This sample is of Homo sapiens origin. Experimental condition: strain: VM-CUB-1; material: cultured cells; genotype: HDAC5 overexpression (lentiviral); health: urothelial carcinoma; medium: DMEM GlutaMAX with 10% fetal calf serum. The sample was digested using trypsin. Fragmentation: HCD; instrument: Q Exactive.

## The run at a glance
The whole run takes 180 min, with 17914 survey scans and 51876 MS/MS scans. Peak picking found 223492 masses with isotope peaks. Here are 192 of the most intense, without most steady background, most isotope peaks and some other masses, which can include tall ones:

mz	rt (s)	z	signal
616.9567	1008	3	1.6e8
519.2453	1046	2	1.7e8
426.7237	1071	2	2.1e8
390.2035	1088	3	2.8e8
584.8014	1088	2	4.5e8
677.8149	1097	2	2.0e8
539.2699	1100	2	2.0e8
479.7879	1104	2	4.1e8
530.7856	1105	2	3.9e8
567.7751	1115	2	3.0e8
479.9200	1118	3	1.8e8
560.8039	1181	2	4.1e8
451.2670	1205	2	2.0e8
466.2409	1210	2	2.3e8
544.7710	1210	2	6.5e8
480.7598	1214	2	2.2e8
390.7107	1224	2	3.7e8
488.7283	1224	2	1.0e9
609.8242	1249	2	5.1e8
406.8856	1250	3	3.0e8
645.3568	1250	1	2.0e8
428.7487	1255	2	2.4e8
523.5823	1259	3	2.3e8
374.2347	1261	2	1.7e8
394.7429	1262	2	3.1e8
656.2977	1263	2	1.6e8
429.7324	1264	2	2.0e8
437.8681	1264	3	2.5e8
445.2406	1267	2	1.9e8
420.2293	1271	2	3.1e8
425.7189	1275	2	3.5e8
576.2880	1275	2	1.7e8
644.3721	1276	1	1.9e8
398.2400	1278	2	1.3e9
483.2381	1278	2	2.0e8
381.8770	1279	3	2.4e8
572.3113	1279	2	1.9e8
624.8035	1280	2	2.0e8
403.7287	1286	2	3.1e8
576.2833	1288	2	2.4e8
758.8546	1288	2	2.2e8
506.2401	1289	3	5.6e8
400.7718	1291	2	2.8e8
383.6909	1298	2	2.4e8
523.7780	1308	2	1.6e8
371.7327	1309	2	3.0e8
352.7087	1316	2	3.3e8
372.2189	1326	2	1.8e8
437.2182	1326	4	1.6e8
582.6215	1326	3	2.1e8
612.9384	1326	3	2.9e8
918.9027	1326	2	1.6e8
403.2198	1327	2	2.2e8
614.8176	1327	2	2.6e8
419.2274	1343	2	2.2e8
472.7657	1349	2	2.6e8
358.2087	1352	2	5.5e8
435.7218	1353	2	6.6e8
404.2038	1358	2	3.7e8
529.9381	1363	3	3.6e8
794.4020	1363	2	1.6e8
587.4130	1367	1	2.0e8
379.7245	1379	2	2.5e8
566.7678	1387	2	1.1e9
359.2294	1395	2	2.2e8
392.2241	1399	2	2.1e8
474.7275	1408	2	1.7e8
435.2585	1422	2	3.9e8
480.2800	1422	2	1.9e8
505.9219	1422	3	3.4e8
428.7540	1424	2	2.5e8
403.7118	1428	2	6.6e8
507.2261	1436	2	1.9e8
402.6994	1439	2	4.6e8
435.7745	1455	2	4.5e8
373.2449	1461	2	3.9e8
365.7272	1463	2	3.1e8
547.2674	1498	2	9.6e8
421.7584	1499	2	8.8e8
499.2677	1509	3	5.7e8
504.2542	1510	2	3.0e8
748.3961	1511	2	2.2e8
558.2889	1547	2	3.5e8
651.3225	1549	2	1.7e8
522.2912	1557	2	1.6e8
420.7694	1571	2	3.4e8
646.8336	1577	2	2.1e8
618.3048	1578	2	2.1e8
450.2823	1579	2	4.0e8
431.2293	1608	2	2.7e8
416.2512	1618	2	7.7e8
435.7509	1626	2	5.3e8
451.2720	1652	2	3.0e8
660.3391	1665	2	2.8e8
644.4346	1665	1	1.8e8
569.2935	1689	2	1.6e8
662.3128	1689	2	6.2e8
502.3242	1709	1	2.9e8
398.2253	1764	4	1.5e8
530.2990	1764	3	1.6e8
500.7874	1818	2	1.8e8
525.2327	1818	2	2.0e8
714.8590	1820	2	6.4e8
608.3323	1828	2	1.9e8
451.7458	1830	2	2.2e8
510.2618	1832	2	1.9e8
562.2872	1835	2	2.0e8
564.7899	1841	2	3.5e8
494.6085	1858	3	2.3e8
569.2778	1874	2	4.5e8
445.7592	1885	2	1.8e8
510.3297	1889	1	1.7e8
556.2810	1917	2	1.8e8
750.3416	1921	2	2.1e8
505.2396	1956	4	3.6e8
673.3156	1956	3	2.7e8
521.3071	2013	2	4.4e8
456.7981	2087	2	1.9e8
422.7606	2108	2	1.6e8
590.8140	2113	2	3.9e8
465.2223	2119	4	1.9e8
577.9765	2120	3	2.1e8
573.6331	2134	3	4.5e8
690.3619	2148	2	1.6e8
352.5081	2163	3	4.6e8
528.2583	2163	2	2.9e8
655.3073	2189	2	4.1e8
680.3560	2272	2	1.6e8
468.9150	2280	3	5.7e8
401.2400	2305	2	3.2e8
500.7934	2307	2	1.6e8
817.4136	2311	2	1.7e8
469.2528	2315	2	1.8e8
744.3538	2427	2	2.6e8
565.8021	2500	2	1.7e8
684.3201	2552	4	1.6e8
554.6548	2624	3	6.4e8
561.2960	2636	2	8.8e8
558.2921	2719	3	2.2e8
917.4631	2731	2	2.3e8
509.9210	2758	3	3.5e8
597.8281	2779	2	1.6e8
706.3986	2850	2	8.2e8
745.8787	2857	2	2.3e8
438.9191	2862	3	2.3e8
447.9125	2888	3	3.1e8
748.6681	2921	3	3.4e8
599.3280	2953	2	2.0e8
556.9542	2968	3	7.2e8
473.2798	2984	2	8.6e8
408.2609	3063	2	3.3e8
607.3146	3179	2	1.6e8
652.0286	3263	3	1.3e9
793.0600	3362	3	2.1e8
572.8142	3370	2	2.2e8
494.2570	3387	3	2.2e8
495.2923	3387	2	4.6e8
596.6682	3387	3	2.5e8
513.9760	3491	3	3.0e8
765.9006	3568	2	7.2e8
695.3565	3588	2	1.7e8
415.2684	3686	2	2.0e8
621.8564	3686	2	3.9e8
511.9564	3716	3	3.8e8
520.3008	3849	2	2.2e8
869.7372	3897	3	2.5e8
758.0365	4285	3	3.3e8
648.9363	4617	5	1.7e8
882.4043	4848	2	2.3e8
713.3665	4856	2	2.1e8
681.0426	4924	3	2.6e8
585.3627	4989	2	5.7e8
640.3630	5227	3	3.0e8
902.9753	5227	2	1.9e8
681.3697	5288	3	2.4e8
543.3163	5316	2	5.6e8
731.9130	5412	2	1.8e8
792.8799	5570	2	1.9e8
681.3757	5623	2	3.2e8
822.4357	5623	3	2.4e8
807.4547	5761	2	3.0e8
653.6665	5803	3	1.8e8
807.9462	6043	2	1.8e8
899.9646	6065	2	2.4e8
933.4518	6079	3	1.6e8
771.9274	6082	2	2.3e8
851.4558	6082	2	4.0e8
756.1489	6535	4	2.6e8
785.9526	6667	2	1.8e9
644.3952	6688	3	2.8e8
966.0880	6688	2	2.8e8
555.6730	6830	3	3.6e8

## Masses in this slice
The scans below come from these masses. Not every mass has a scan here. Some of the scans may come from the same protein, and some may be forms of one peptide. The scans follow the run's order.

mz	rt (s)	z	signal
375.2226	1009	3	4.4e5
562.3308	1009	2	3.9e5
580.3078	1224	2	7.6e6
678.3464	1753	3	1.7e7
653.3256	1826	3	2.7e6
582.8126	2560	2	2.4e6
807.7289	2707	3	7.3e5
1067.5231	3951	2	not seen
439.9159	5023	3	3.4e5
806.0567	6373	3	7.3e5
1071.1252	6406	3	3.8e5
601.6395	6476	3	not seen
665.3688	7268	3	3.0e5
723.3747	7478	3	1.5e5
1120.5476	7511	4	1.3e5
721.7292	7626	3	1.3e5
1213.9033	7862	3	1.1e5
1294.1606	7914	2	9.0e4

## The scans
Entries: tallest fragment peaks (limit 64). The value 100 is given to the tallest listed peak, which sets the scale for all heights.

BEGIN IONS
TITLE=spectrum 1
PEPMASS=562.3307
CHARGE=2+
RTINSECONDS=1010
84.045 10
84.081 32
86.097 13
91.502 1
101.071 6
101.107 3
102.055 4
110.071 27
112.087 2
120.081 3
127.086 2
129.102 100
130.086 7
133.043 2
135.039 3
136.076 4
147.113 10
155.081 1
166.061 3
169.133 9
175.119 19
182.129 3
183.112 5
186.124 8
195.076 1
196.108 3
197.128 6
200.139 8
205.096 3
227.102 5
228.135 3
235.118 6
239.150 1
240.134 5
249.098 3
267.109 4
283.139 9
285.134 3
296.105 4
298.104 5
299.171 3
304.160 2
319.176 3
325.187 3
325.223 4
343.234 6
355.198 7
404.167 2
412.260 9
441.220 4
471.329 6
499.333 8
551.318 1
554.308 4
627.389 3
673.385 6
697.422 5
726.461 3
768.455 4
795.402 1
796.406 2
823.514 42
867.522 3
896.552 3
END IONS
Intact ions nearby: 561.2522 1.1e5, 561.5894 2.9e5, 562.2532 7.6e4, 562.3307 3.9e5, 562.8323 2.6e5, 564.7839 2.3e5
Rank 1: DGKPVQPVKR, confident
Assignments:
823.514 → y(7)
84.081 → imm(K-NH3)
175.119 → y(1)
84.045 → imm(Q-NH3)
283.139 → b(3)-H2O
412.260 → y(7) 2+
499.333 → y(4)
101.071 → imm(Q)
240.134 → b(5)-H2O 2+
325.223 → internal-KPV
627.389 → y(5)
101.107 → imm(K)
325.187 → internal-PVQ
726.461 → y(6)
304.160 → b(6)-H2O 2+
112.087 → imm(R-NH3)

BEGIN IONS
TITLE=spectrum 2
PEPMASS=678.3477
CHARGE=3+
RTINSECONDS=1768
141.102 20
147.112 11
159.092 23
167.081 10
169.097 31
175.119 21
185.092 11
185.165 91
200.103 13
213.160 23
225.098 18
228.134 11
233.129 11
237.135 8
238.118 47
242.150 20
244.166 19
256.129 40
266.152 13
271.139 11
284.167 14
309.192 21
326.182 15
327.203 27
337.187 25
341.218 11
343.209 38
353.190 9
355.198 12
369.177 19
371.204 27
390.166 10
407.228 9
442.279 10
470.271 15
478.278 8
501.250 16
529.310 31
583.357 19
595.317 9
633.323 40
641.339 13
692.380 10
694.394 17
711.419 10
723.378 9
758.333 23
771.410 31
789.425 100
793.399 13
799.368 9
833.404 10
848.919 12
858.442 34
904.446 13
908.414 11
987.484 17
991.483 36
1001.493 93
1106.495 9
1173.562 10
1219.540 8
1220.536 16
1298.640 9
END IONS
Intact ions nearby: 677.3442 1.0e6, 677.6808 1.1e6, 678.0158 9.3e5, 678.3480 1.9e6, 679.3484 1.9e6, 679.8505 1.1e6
Rank 1: none found

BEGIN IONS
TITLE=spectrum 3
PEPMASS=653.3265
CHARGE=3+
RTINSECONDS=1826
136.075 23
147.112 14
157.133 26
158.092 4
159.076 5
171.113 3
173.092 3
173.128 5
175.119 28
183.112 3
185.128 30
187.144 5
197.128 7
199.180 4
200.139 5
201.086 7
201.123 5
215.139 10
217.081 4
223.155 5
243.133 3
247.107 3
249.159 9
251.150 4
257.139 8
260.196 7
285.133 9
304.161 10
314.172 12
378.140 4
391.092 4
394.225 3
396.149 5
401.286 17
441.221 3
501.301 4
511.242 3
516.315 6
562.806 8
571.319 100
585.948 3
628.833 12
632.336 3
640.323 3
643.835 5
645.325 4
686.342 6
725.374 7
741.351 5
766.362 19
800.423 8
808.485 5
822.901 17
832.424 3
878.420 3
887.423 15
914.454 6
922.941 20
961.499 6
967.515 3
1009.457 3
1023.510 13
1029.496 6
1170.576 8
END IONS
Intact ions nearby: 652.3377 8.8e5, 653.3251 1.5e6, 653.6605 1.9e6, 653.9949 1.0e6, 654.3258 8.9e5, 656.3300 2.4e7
Rank 1: IAELC[+57.0215]DDPKERDDILR, confident
Assignments:
571.319 → y(9) 2+
185.128 → b(2)
175.119 → y(1)
157.133 → a(2)
922.941 → y(15) 2+
766.362 → y(12) 2+
822.901 → y(13) 2+
401.286 → y(3)
887.423 → y(14) 2+
628.833 → y(10) 2+
314.172 → b(3)
215.139 → internal-EL-CO
562.806 → y(9)-NH3 2+
201.086 → internal-AE
516.315 → y(4)
686.342 → y(11) 2+
741.351 → internal-PKERDD
391.092 → internal-C[+57.0215]DD
158.092 → y(1)-NH3
243.133 → internal-EL
878.420 → y(14)-H2O 2+
173.092 → internal-AE-CO
394.225 → y(6) 2+

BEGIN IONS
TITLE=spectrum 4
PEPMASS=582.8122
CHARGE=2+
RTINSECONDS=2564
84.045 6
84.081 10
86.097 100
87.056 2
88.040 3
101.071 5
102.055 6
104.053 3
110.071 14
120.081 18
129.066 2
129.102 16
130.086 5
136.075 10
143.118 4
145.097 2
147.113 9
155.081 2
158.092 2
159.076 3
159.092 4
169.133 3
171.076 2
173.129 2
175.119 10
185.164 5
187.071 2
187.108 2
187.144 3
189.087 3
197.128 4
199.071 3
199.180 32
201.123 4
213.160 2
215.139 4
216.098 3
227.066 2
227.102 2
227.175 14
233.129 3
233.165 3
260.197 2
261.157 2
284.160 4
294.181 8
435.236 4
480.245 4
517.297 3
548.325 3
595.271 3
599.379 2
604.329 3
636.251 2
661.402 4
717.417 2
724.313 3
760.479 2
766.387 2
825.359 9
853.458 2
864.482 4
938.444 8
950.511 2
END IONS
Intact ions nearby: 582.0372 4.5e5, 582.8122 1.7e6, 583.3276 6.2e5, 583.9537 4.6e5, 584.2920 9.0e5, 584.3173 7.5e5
Rank 1: IIITEDGEFK, confident
Assignments:
86.097 → imm(L/I)
199.180 → a(2)
120.081 → imm(F)
129.102 → y(1)-H2O
227.175 → b(2)
84.081 → imm(K-NH3)
147.113 → y(1)
825.359 → y(7)
294.181 → y(2)
938.444 → y(8)
84.045 → imm(E-H2O)
102.055 → imm(E)
130.086 → y(1)-NH3
480.245 → y(4)
215.139 → internal-IT
197.128 → internal-IT-H2O
595.271 → y(5)
724.313 → y(6)
88.040 → imm(D)
187.144 → internal-IT-CO
159.076 → internal-GE-CO
187.071 → internal-GE

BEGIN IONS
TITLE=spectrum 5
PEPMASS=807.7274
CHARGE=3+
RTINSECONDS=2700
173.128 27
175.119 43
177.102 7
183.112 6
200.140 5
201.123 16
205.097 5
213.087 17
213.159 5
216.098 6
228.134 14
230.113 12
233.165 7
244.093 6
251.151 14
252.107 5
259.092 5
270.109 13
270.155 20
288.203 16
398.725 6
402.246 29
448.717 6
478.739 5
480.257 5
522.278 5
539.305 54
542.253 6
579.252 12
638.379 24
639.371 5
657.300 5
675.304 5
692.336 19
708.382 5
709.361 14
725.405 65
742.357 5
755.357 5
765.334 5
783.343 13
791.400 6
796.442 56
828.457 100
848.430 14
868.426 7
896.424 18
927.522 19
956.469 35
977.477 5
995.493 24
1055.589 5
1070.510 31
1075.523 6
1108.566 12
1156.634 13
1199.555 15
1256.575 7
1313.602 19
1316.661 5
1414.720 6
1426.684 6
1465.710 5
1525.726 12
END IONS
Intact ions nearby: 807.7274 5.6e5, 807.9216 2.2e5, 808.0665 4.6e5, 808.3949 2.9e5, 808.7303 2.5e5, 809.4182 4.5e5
Rank 1: FGPDTQHLVLNENC[+57.0215]ASVHNLR, confident
Assignments:
725.405 → y(6)
796.442 → y(7)
539.305 → y(4)
175.119 → y(1)
956.469 → y(8)
1070.510 → y(9)
402.246 → y(3)
638.379 → y(5)
995.493 → b(9)
270.155 → y(4) 2+
692.336 → internal-PDTQHL
1313.602 → y(11)
896.424 → b(8)
213.087 → internal-PD
288.203 → y(2)
1199.555 → y(10)
228.134 → internal-LN
251.151 → internal-HL
783.343 → b(7)
270.109 → internal-GPD
1108.566 → b(10)
230.113 → internal-TQ
579.252 → internal-PDTQH
177.102 → a(2)
868.426 → a(8)
216.098 → internal-NE-CO
1426.684 → y(12)
398.725 → y(7) 2+
448.717 → b(8) 2+
244.093 → internal-NE
1465.710 → b(13)
200.140 → internal-LN-CO
480.257 → internal-TQHL
708.382 → y(6)-NH3
478.739 → y(8) 2+
657.300 → y(11) 2+
213.159 → internal-LV
205.097 → b(2)
765.334 → b(7)-H2O
977.477 → b(9)-H2O
252.107 → internal-HN
522.278 → y(4)-NH3

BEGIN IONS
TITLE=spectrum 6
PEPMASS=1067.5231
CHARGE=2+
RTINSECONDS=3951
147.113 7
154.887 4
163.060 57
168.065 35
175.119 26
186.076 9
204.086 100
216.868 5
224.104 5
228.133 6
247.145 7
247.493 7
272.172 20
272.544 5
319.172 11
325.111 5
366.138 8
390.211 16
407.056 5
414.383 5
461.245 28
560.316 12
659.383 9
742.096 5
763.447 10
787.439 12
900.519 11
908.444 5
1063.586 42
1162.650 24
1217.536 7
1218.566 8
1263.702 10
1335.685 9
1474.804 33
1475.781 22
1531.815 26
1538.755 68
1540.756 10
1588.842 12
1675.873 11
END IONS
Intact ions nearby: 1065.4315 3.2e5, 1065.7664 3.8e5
Rank 1: GPSGC[+57.0215]SGGPNTVYLQVVAAGSR, confident
Assignments:
1063.586 → y(10)
1474.804 → y(14)
461.245 → y(5)
1531.815 → y(15)
175.119 → y(1)
1162.650 → y(11)
390.211 → y(4)
1588.842 → y(16)
560.316 → y(6)
787.439 → y(8)
319.172 → y(3)
1675.873 → y(17)
900.519 → y(9)
1263.702 → y(12)
659.383 → y(7)
228.133 → internal-QV
224.104 → b(3)-H2O

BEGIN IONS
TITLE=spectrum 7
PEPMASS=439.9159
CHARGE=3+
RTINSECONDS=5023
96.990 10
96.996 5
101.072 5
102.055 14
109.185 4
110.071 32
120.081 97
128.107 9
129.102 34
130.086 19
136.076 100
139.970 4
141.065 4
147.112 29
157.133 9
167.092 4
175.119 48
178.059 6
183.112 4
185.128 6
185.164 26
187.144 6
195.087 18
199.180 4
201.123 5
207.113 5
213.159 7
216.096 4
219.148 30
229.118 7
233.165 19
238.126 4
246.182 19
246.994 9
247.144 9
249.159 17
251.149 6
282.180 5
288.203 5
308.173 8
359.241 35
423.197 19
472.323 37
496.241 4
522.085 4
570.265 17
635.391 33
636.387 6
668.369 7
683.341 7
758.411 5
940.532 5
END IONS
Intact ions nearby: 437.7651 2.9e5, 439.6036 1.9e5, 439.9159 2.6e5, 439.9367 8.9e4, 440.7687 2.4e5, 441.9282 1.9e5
Rank 1: GHIDFIYLALR, confident
Assignments:
136.076 → imm(Y)
120.081 → imm(F)
175.119 → y(1)
472.323 → y(4)
359.241 → y(3)
635.391 → y(5)
110.071 → imm(H)
423.197 → b(4)
195.087 → b(2)
570.265 → b(5)
157.133 → internal-LA-CO
308.173 → b(3)
683.341 → b(6)
229.118 → internal-ID
185.128 → internal-LA
251.149 → internal-HI
201.123 → internal-ID-CO
288.203 → y(2)
167.092 → a(2)

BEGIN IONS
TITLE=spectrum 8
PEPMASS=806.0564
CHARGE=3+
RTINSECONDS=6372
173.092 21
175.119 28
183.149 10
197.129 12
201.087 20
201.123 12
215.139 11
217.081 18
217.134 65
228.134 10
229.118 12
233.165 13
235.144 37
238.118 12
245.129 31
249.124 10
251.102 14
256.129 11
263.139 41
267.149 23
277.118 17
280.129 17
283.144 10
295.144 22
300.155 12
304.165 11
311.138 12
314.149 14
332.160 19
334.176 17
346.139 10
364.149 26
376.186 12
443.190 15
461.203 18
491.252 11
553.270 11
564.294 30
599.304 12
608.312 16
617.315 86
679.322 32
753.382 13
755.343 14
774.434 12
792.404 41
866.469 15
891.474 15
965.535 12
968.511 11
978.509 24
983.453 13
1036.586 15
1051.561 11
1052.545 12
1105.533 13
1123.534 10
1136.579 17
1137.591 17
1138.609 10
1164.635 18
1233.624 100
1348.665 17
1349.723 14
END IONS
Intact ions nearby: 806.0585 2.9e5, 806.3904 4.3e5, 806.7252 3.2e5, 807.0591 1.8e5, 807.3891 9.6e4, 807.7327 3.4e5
Rank 1: EAPFSEFFLDPGTSVLDTC[+57.0215]RK, probable
Assignments:
1233.624 → y(11)
617.315 → y(11) 2+
792.404 → y(6)
679.322 → y(5)
564.294 → y(4)
364.149 → internal-FSE
978.509 → y(8)
173.092 → a(2)
201.087 → b(2)
332.160 → internal-PFS
461.203 → internal-PFSE
1137.591 → y(10) 13C
1348.665 → y(12)
280.129 → b(3)-H2O
1136.579 → y(10)
608.312 → y(11)-H2O 2+
891.474 → y(7)
755.343 → internal-PFSEFF
314.149 → internal-PFS-H2O
376.186 → internal-FLD
238.118 → internal-PGT-H2O
256.129 → internal-PGT
346.139 → internal-FSE-H2O

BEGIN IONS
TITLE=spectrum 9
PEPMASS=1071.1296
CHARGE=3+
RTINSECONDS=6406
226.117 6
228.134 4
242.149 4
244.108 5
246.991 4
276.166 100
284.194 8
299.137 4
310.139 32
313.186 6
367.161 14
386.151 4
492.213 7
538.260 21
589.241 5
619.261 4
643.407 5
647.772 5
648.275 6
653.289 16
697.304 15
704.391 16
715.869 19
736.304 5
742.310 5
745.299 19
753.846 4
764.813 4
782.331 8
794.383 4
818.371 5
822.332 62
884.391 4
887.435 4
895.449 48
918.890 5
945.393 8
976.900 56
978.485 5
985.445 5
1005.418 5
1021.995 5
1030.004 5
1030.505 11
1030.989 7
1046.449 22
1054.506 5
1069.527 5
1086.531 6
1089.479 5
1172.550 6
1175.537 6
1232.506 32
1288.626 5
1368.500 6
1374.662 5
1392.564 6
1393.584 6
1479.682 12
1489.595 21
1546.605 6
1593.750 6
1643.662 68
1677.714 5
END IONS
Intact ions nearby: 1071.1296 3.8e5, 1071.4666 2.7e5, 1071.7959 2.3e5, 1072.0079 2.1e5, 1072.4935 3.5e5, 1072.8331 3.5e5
Rank 1: GWSGNSWGGISLGPPDPGPC[+57.0215]GETYEDFDTR, confident
Assignments:
276.166 → y(2)
1643.662 → y(14)
822.332 → y(14) 2+
976.900 → y(17) 2+
310.139 → internal-PPD
1232.506 → y(10)
1046.449 → y(8)
538.260 → y(4)
1489.595 → y(12)
745.299 → y(12) 2+
653.289 → y(5)
367.161 → internal-GPPD
782.331 → y(6)
945.393 → y(7)
1546.605 → y(13)
736.304 → y(12)-H2O 2+
589.241 → b(6)
1005.418 → y(18) 2+
244.108 → b(2)
1089.479 → b(11)
764.813 → y(13)-H2O 2+
228.134 → internal-GGI

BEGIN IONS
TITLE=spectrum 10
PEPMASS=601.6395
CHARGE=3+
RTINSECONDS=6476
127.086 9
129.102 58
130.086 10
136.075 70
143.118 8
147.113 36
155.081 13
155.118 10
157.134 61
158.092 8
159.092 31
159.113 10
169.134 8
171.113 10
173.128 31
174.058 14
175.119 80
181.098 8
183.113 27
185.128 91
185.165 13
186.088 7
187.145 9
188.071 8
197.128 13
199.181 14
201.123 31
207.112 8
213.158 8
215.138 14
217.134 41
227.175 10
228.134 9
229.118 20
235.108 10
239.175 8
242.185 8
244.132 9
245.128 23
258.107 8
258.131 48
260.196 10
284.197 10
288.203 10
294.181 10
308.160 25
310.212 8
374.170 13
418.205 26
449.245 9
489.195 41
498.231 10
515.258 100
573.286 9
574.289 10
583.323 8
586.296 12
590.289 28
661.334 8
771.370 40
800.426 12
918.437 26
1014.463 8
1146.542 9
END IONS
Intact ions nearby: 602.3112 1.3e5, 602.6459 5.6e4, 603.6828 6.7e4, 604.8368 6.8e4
Rank 1: ALVPFEDLFGQAPGGER, confident
Assignments:
515.258 → y(5)
185.128 → b(2)
175.119 → y(1)
157.134 → a(2)
258.131 → y(5) 2+
489.195 → internal-PFED
771.370 → y(8)
418.205 → y(4)
918.437 → y(9)
374.170 → internal-PFE
586.296 → y(6)
498.231 → y(5)-NH3
284.197 → b(3)
1146.542 → y(11)
181.098 → y(3) 2+
310.212 → internal-LVP
158.092 → y(1)-NH3

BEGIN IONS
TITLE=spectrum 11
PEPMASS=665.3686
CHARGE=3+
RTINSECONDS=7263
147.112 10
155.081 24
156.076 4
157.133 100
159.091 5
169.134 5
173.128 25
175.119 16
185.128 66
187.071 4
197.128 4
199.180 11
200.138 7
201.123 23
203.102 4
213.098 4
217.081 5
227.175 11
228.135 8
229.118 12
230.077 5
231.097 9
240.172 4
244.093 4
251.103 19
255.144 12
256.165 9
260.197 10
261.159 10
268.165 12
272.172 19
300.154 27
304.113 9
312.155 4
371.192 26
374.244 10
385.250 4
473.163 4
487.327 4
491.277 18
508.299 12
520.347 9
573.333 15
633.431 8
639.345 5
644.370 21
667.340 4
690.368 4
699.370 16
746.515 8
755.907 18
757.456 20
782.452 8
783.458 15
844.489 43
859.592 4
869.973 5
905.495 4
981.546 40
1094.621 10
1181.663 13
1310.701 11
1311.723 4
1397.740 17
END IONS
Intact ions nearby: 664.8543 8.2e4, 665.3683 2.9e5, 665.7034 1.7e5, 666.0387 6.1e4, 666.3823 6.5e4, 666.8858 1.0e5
Rank 1: ALADILSESLHSLATSLPR, confident
Assignments:
157.133 → a(2)
185.128 → b(2)
844.489 → y(8)
981.546 → y(9)
300.154 → internal-LAD
371.192 → b(4)
173.128 → internal-LS-CO
201.123 → internal-LS
644.370 → y(6)
757.456 → y(7)
272.172 → y(2)
755.907 → y(14) 2+
491.277 → y(9) 2+
1397.740 → y(13)
175.119 → y(1)
699.370 → y(13) 2+
573.333 → y(5)
1181.663 → y(11)
229.118 → internal-DI
255.144 → y(2)-NH3
1310.701 → y(12)
199.180 → internal-IL-CO
227.175 → internal-IL
1094.621 → y(10)
256.165 → b(3)
304.113 → internal-SES
228.135 → y(4)-NH3 2+
217.081 → internal-SE
869.973 → y(16) 2+
385.250 → y(3)
905.495 → y(17) 2+
690.368 → y(13)-H2O 2+
187.071 → internal-AD

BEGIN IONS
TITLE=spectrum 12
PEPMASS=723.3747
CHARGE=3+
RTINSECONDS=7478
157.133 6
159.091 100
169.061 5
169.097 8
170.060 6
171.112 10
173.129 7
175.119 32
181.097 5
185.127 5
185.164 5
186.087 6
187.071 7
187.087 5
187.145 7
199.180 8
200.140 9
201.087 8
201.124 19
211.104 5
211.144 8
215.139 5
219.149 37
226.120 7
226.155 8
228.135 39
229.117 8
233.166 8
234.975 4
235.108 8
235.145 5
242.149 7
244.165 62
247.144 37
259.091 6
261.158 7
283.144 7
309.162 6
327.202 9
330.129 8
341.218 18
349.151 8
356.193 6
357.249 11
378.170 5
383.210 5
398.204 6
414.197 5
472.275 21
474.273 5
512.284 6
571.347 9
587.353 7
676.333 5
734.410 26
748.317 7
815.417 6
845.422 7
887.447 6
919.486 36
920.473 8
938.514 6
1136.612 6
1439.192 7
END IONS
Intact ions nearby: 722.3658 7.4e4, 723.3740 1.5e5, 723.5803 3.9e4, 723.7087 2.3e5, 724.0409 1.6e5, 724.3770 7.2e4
Rank 1: FVVQLFAEEWGQYVDLPK, confident
Assignments:
159.091 → imm(W)
244.165 → y(2)
228.135 → internal-VQ
247.144 → b(2)
219.149 → a(2)
919.486 → y(8)
472.275 → y(4)
201.124 → internal-DL-CO
341.218 → internal-VQL
357.249 → y(3)
571.347 → y(5)
327.202 → internal-VVQ
200.140 → internal-VQ-CO
233.166 → internal-LF-CO
330.129 → internal-AEE
229.117 → internal-DL
201.087 → internal-AE
211.144 → internal-LP
349.151 → internal-GQY
226.155 → y(2)-H2O
242.149 → internal-QL
261.158 → internal-LF
587.353 → b(5)
186.087 → internal-GQ
259.091 → internal-EE
474.273 → b(4)

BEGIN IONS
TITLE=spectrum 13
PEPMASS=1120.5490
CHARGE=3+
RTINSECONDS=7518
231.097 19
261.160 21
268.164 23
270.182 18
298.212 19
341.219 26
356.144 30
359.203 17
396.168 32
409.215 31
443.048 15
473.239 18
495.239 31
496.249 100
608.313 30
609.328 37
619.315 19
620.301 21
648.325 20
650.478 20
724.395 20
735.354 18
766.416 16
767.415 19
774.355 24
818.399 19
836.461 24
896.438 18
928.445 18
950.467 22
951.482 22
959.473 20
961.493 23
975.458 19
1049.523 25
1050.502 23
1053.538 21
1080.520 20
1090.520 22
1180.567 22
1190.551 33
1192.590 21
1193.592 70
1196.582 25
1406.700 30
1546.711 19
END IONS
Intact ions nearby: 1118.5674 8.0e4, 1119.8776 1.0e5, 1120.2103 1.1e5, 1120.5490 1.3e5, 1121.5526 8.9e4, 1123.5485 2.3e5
Rank 1: GVIINDYIDTEMLLC[+57.0215]AENVNQDNLLSYAR isolated at M+3, probable
Assignments:
496.249 → y(4)
1193.592 → y(10)
609.328 → y(5)
409.215 → y(3)
1406.700 → y(12)
341.219 → internal-IIN
836.461 → y(7)
951.482 → y(8)
270.182 → b(3)

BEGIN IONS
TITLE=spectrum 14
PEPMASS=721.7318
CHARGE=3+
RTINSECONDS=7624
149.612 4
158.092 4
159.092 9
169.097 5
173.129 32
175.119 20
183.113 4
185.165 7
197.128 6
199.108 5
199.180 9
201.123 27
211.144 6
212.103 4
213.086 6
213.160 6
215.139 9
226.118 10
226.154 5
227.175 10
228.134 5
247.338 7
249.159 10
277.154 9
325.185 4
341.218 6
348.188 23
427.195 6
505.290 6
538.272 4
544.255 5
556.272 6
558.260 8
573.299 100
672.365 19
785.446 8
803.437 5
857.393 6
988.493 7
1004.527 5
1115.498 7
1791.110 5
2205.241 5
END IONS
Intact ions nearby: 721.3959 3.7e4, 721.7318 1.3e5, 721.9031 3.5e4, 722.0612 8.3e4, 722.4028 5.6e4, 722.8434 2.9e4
Rank 1: SITC[+57.0215]LWGGLLYIIVPQNSK isolated at M+1, probable
Assignments:
573.299 → y(5)
173.129 → a(2)
201.123 → b(2)
348.188 → y(3)
672.365 → y(6)
249.159 → internal-LY-CO
226.118 → internal-PQ
227.175 → internal-LL
199.180 → internal-LL-CO
277.154 → internal-LY
215.139 → internal-IT
159.092 → imm(W)
785.446 → y(7)
988.493 → b(9)
185.165 → internal-IV-CO
556.272 → y(5)-NH3
197.128 → internal-VP
427.195 → internal-PQNS
213.160 → internal-IV
857.393 → b(8)-H2O
341.218 → internal-GGLL
228.134 → internal-GGL
325.185 → internal-VPQ
183.113 → b(2)-H2O

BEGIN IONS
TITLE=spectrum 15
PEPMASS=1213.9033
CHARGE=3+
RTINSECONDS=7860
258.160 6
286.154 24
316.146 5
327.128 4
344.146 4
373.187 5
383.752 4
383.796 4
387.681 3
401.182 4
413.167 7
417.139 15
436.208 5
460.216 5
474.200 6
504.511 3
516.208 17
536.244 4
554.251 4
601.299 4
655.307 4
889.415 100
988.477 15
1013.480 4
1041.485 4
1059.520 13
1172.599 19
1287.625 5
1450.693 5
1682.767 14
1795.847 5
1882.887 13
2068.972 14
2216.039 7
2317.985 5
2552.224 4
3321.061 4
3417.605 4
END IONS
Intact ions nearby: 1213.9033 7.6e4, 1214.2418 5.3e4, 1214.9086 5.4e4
Rank 1: VWDDISPQFYATFWSLTMYDLAVPHTSYER isolated at M+1, probable
Assignments:
889.415 → y(7)
286.154 → b(2)
1172.599 → y(10)
516.208 → b(4)
988.477 → y(8)
417.139 → internal-WDD
1682.767 → y(14)
2068.972 → y(17)
1882.887 → y(16)
1059.520 → y(9)
2216.039 → y(18)
258.160 → a(2)
1795.847 → y(15)
1450.693 → y(12)
460.216 → internal-SPQF
1287.625 → y(11)
316.146 → internal-DIS
373.187 → a(3)
436.208 → y(7)-H2O 2+
401.182 → b(3)
344.146 → internal-DDI
655.307 → y(5)
536.244 → y(4)-H2O
554.251 → y(4)
387.681 → y(6)-H2O 2+

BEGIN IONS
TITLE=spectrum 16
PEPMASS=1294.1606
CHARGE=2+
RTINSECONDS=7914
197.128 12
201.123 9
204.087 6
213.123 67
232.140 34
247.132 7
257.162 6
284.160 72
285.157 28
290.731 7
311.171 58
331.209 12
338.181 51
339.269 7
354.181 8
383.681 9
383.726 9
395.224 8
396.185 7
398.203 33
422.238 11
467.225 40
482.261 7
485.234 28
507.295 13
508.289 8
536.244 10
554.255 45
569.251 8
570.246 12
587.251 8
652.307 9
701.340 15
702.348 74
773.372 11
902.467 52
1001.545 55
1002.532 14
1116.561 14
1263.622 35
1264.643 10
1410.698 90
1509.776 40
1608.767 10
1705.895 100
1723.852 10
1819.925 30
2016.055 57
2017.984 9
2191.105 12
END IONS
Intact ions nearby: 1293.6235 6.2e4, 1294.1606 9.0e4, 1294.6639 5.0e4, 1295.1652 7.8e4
Rank 1: [+42.0106]-AVANSSPVNPVVFFDVSIGGQEVGR, confident
Assignments:
1705.895 → y(16)
1410.698 → y(13)
702.348 → y(7)
284.160 → b(3)
213.123 → b(2)
311.171 → internal-PVN
2016.055 → y(19)
1001.545 → y(10)
902.467 → y(9)
554.255 → b(6)-H2O
1509.776 → y(14)
467.225 → b(5)-H2O
1263.622 → y(12)
232.140 → y(2)
398.203 → b(4)
1819.925 → y(17)
285.157 → internal-VAN
485.234 → b(5)
1116.561 → y(11)
507.295 → internal-PVNPV
197.128 → internal-PV
331.209 → y(3)
201.123 → internal-SI

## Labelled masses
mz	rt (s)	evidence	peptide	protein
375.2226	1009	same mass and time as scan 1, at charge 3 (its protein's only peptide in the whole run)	DGKPVQPVKR	ZMAT2 (rests on one peptide)
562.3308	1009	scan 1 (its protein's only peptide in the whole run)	DGKPVQPVKR	ZMAT2 (rests on one peptide)
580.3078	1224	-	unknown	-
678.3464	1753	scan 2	unknown	-
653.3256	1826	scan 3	IAELC[+57.0215]DDPKERDDILR	VCL
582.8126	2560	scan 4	IIITEDGEFK	POLR2A
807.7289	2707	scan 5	FGPDTQHLVLNENC[+57.0215]ASVHNLR	ELAC2
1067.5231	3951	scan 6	GPSGC[+57.0215]SGGPNTVYLQVVAAGSR	ELAC2
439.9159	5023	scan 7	GHIDFIYLALR	ECSIT
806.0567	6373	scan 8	EAPFSEFFLDPGTSVLDTC[+57.0215]RK	YARS2
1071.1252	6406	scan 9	GWSGNSWGGISLGPPDPGPC[+57.0215]GETYEDFDTR	MRPS5
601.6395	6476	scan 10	ALVPFEDLFGQAPGGER	ECSIT
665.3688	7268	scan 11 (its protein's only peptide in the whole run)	ALADILSESLHSLATSLPR	TTI1 (rests on one peptide)
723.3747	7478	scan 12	FVVQLFAEEWGQYVDLPK	ISOC1
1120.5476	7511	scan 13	GVIINDYIDTEMLLC[+57.0215]AENVNQDNLLSYAR isolated at M+3	MICAL2 (or a close relative)
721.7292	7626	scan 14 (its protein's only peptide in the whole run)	SITC[+57.0215]LWGGLLYIIVPQNSK isolated at M+1	TCAF1 (rests on one peptide)
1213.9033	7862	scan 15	VWDDISPQFYATFWSLTMYDLAVPHTSYER isolated at M+1	THOC2
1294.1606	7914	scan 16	[+42.0106]-AVANSSPVNPVVFFDVSIGGQEVGR	PPIH

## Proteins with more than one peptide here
- Scans 5 and 6: 2 peptides of Zinc phosphodiesterase ELAC protein 2 (ELAC2, Q9BQ52). These scans cover residues 47-68 and 361-381 of its 826 residues.
- Scans 7 and 10: 2 peptides of Evolutionarily conserved signaling intermediate in Toll pathway, mitochondrial (ECSIT, Q9BQ95). These scans cover residues 68-84 and 105-115 of its 431 residues.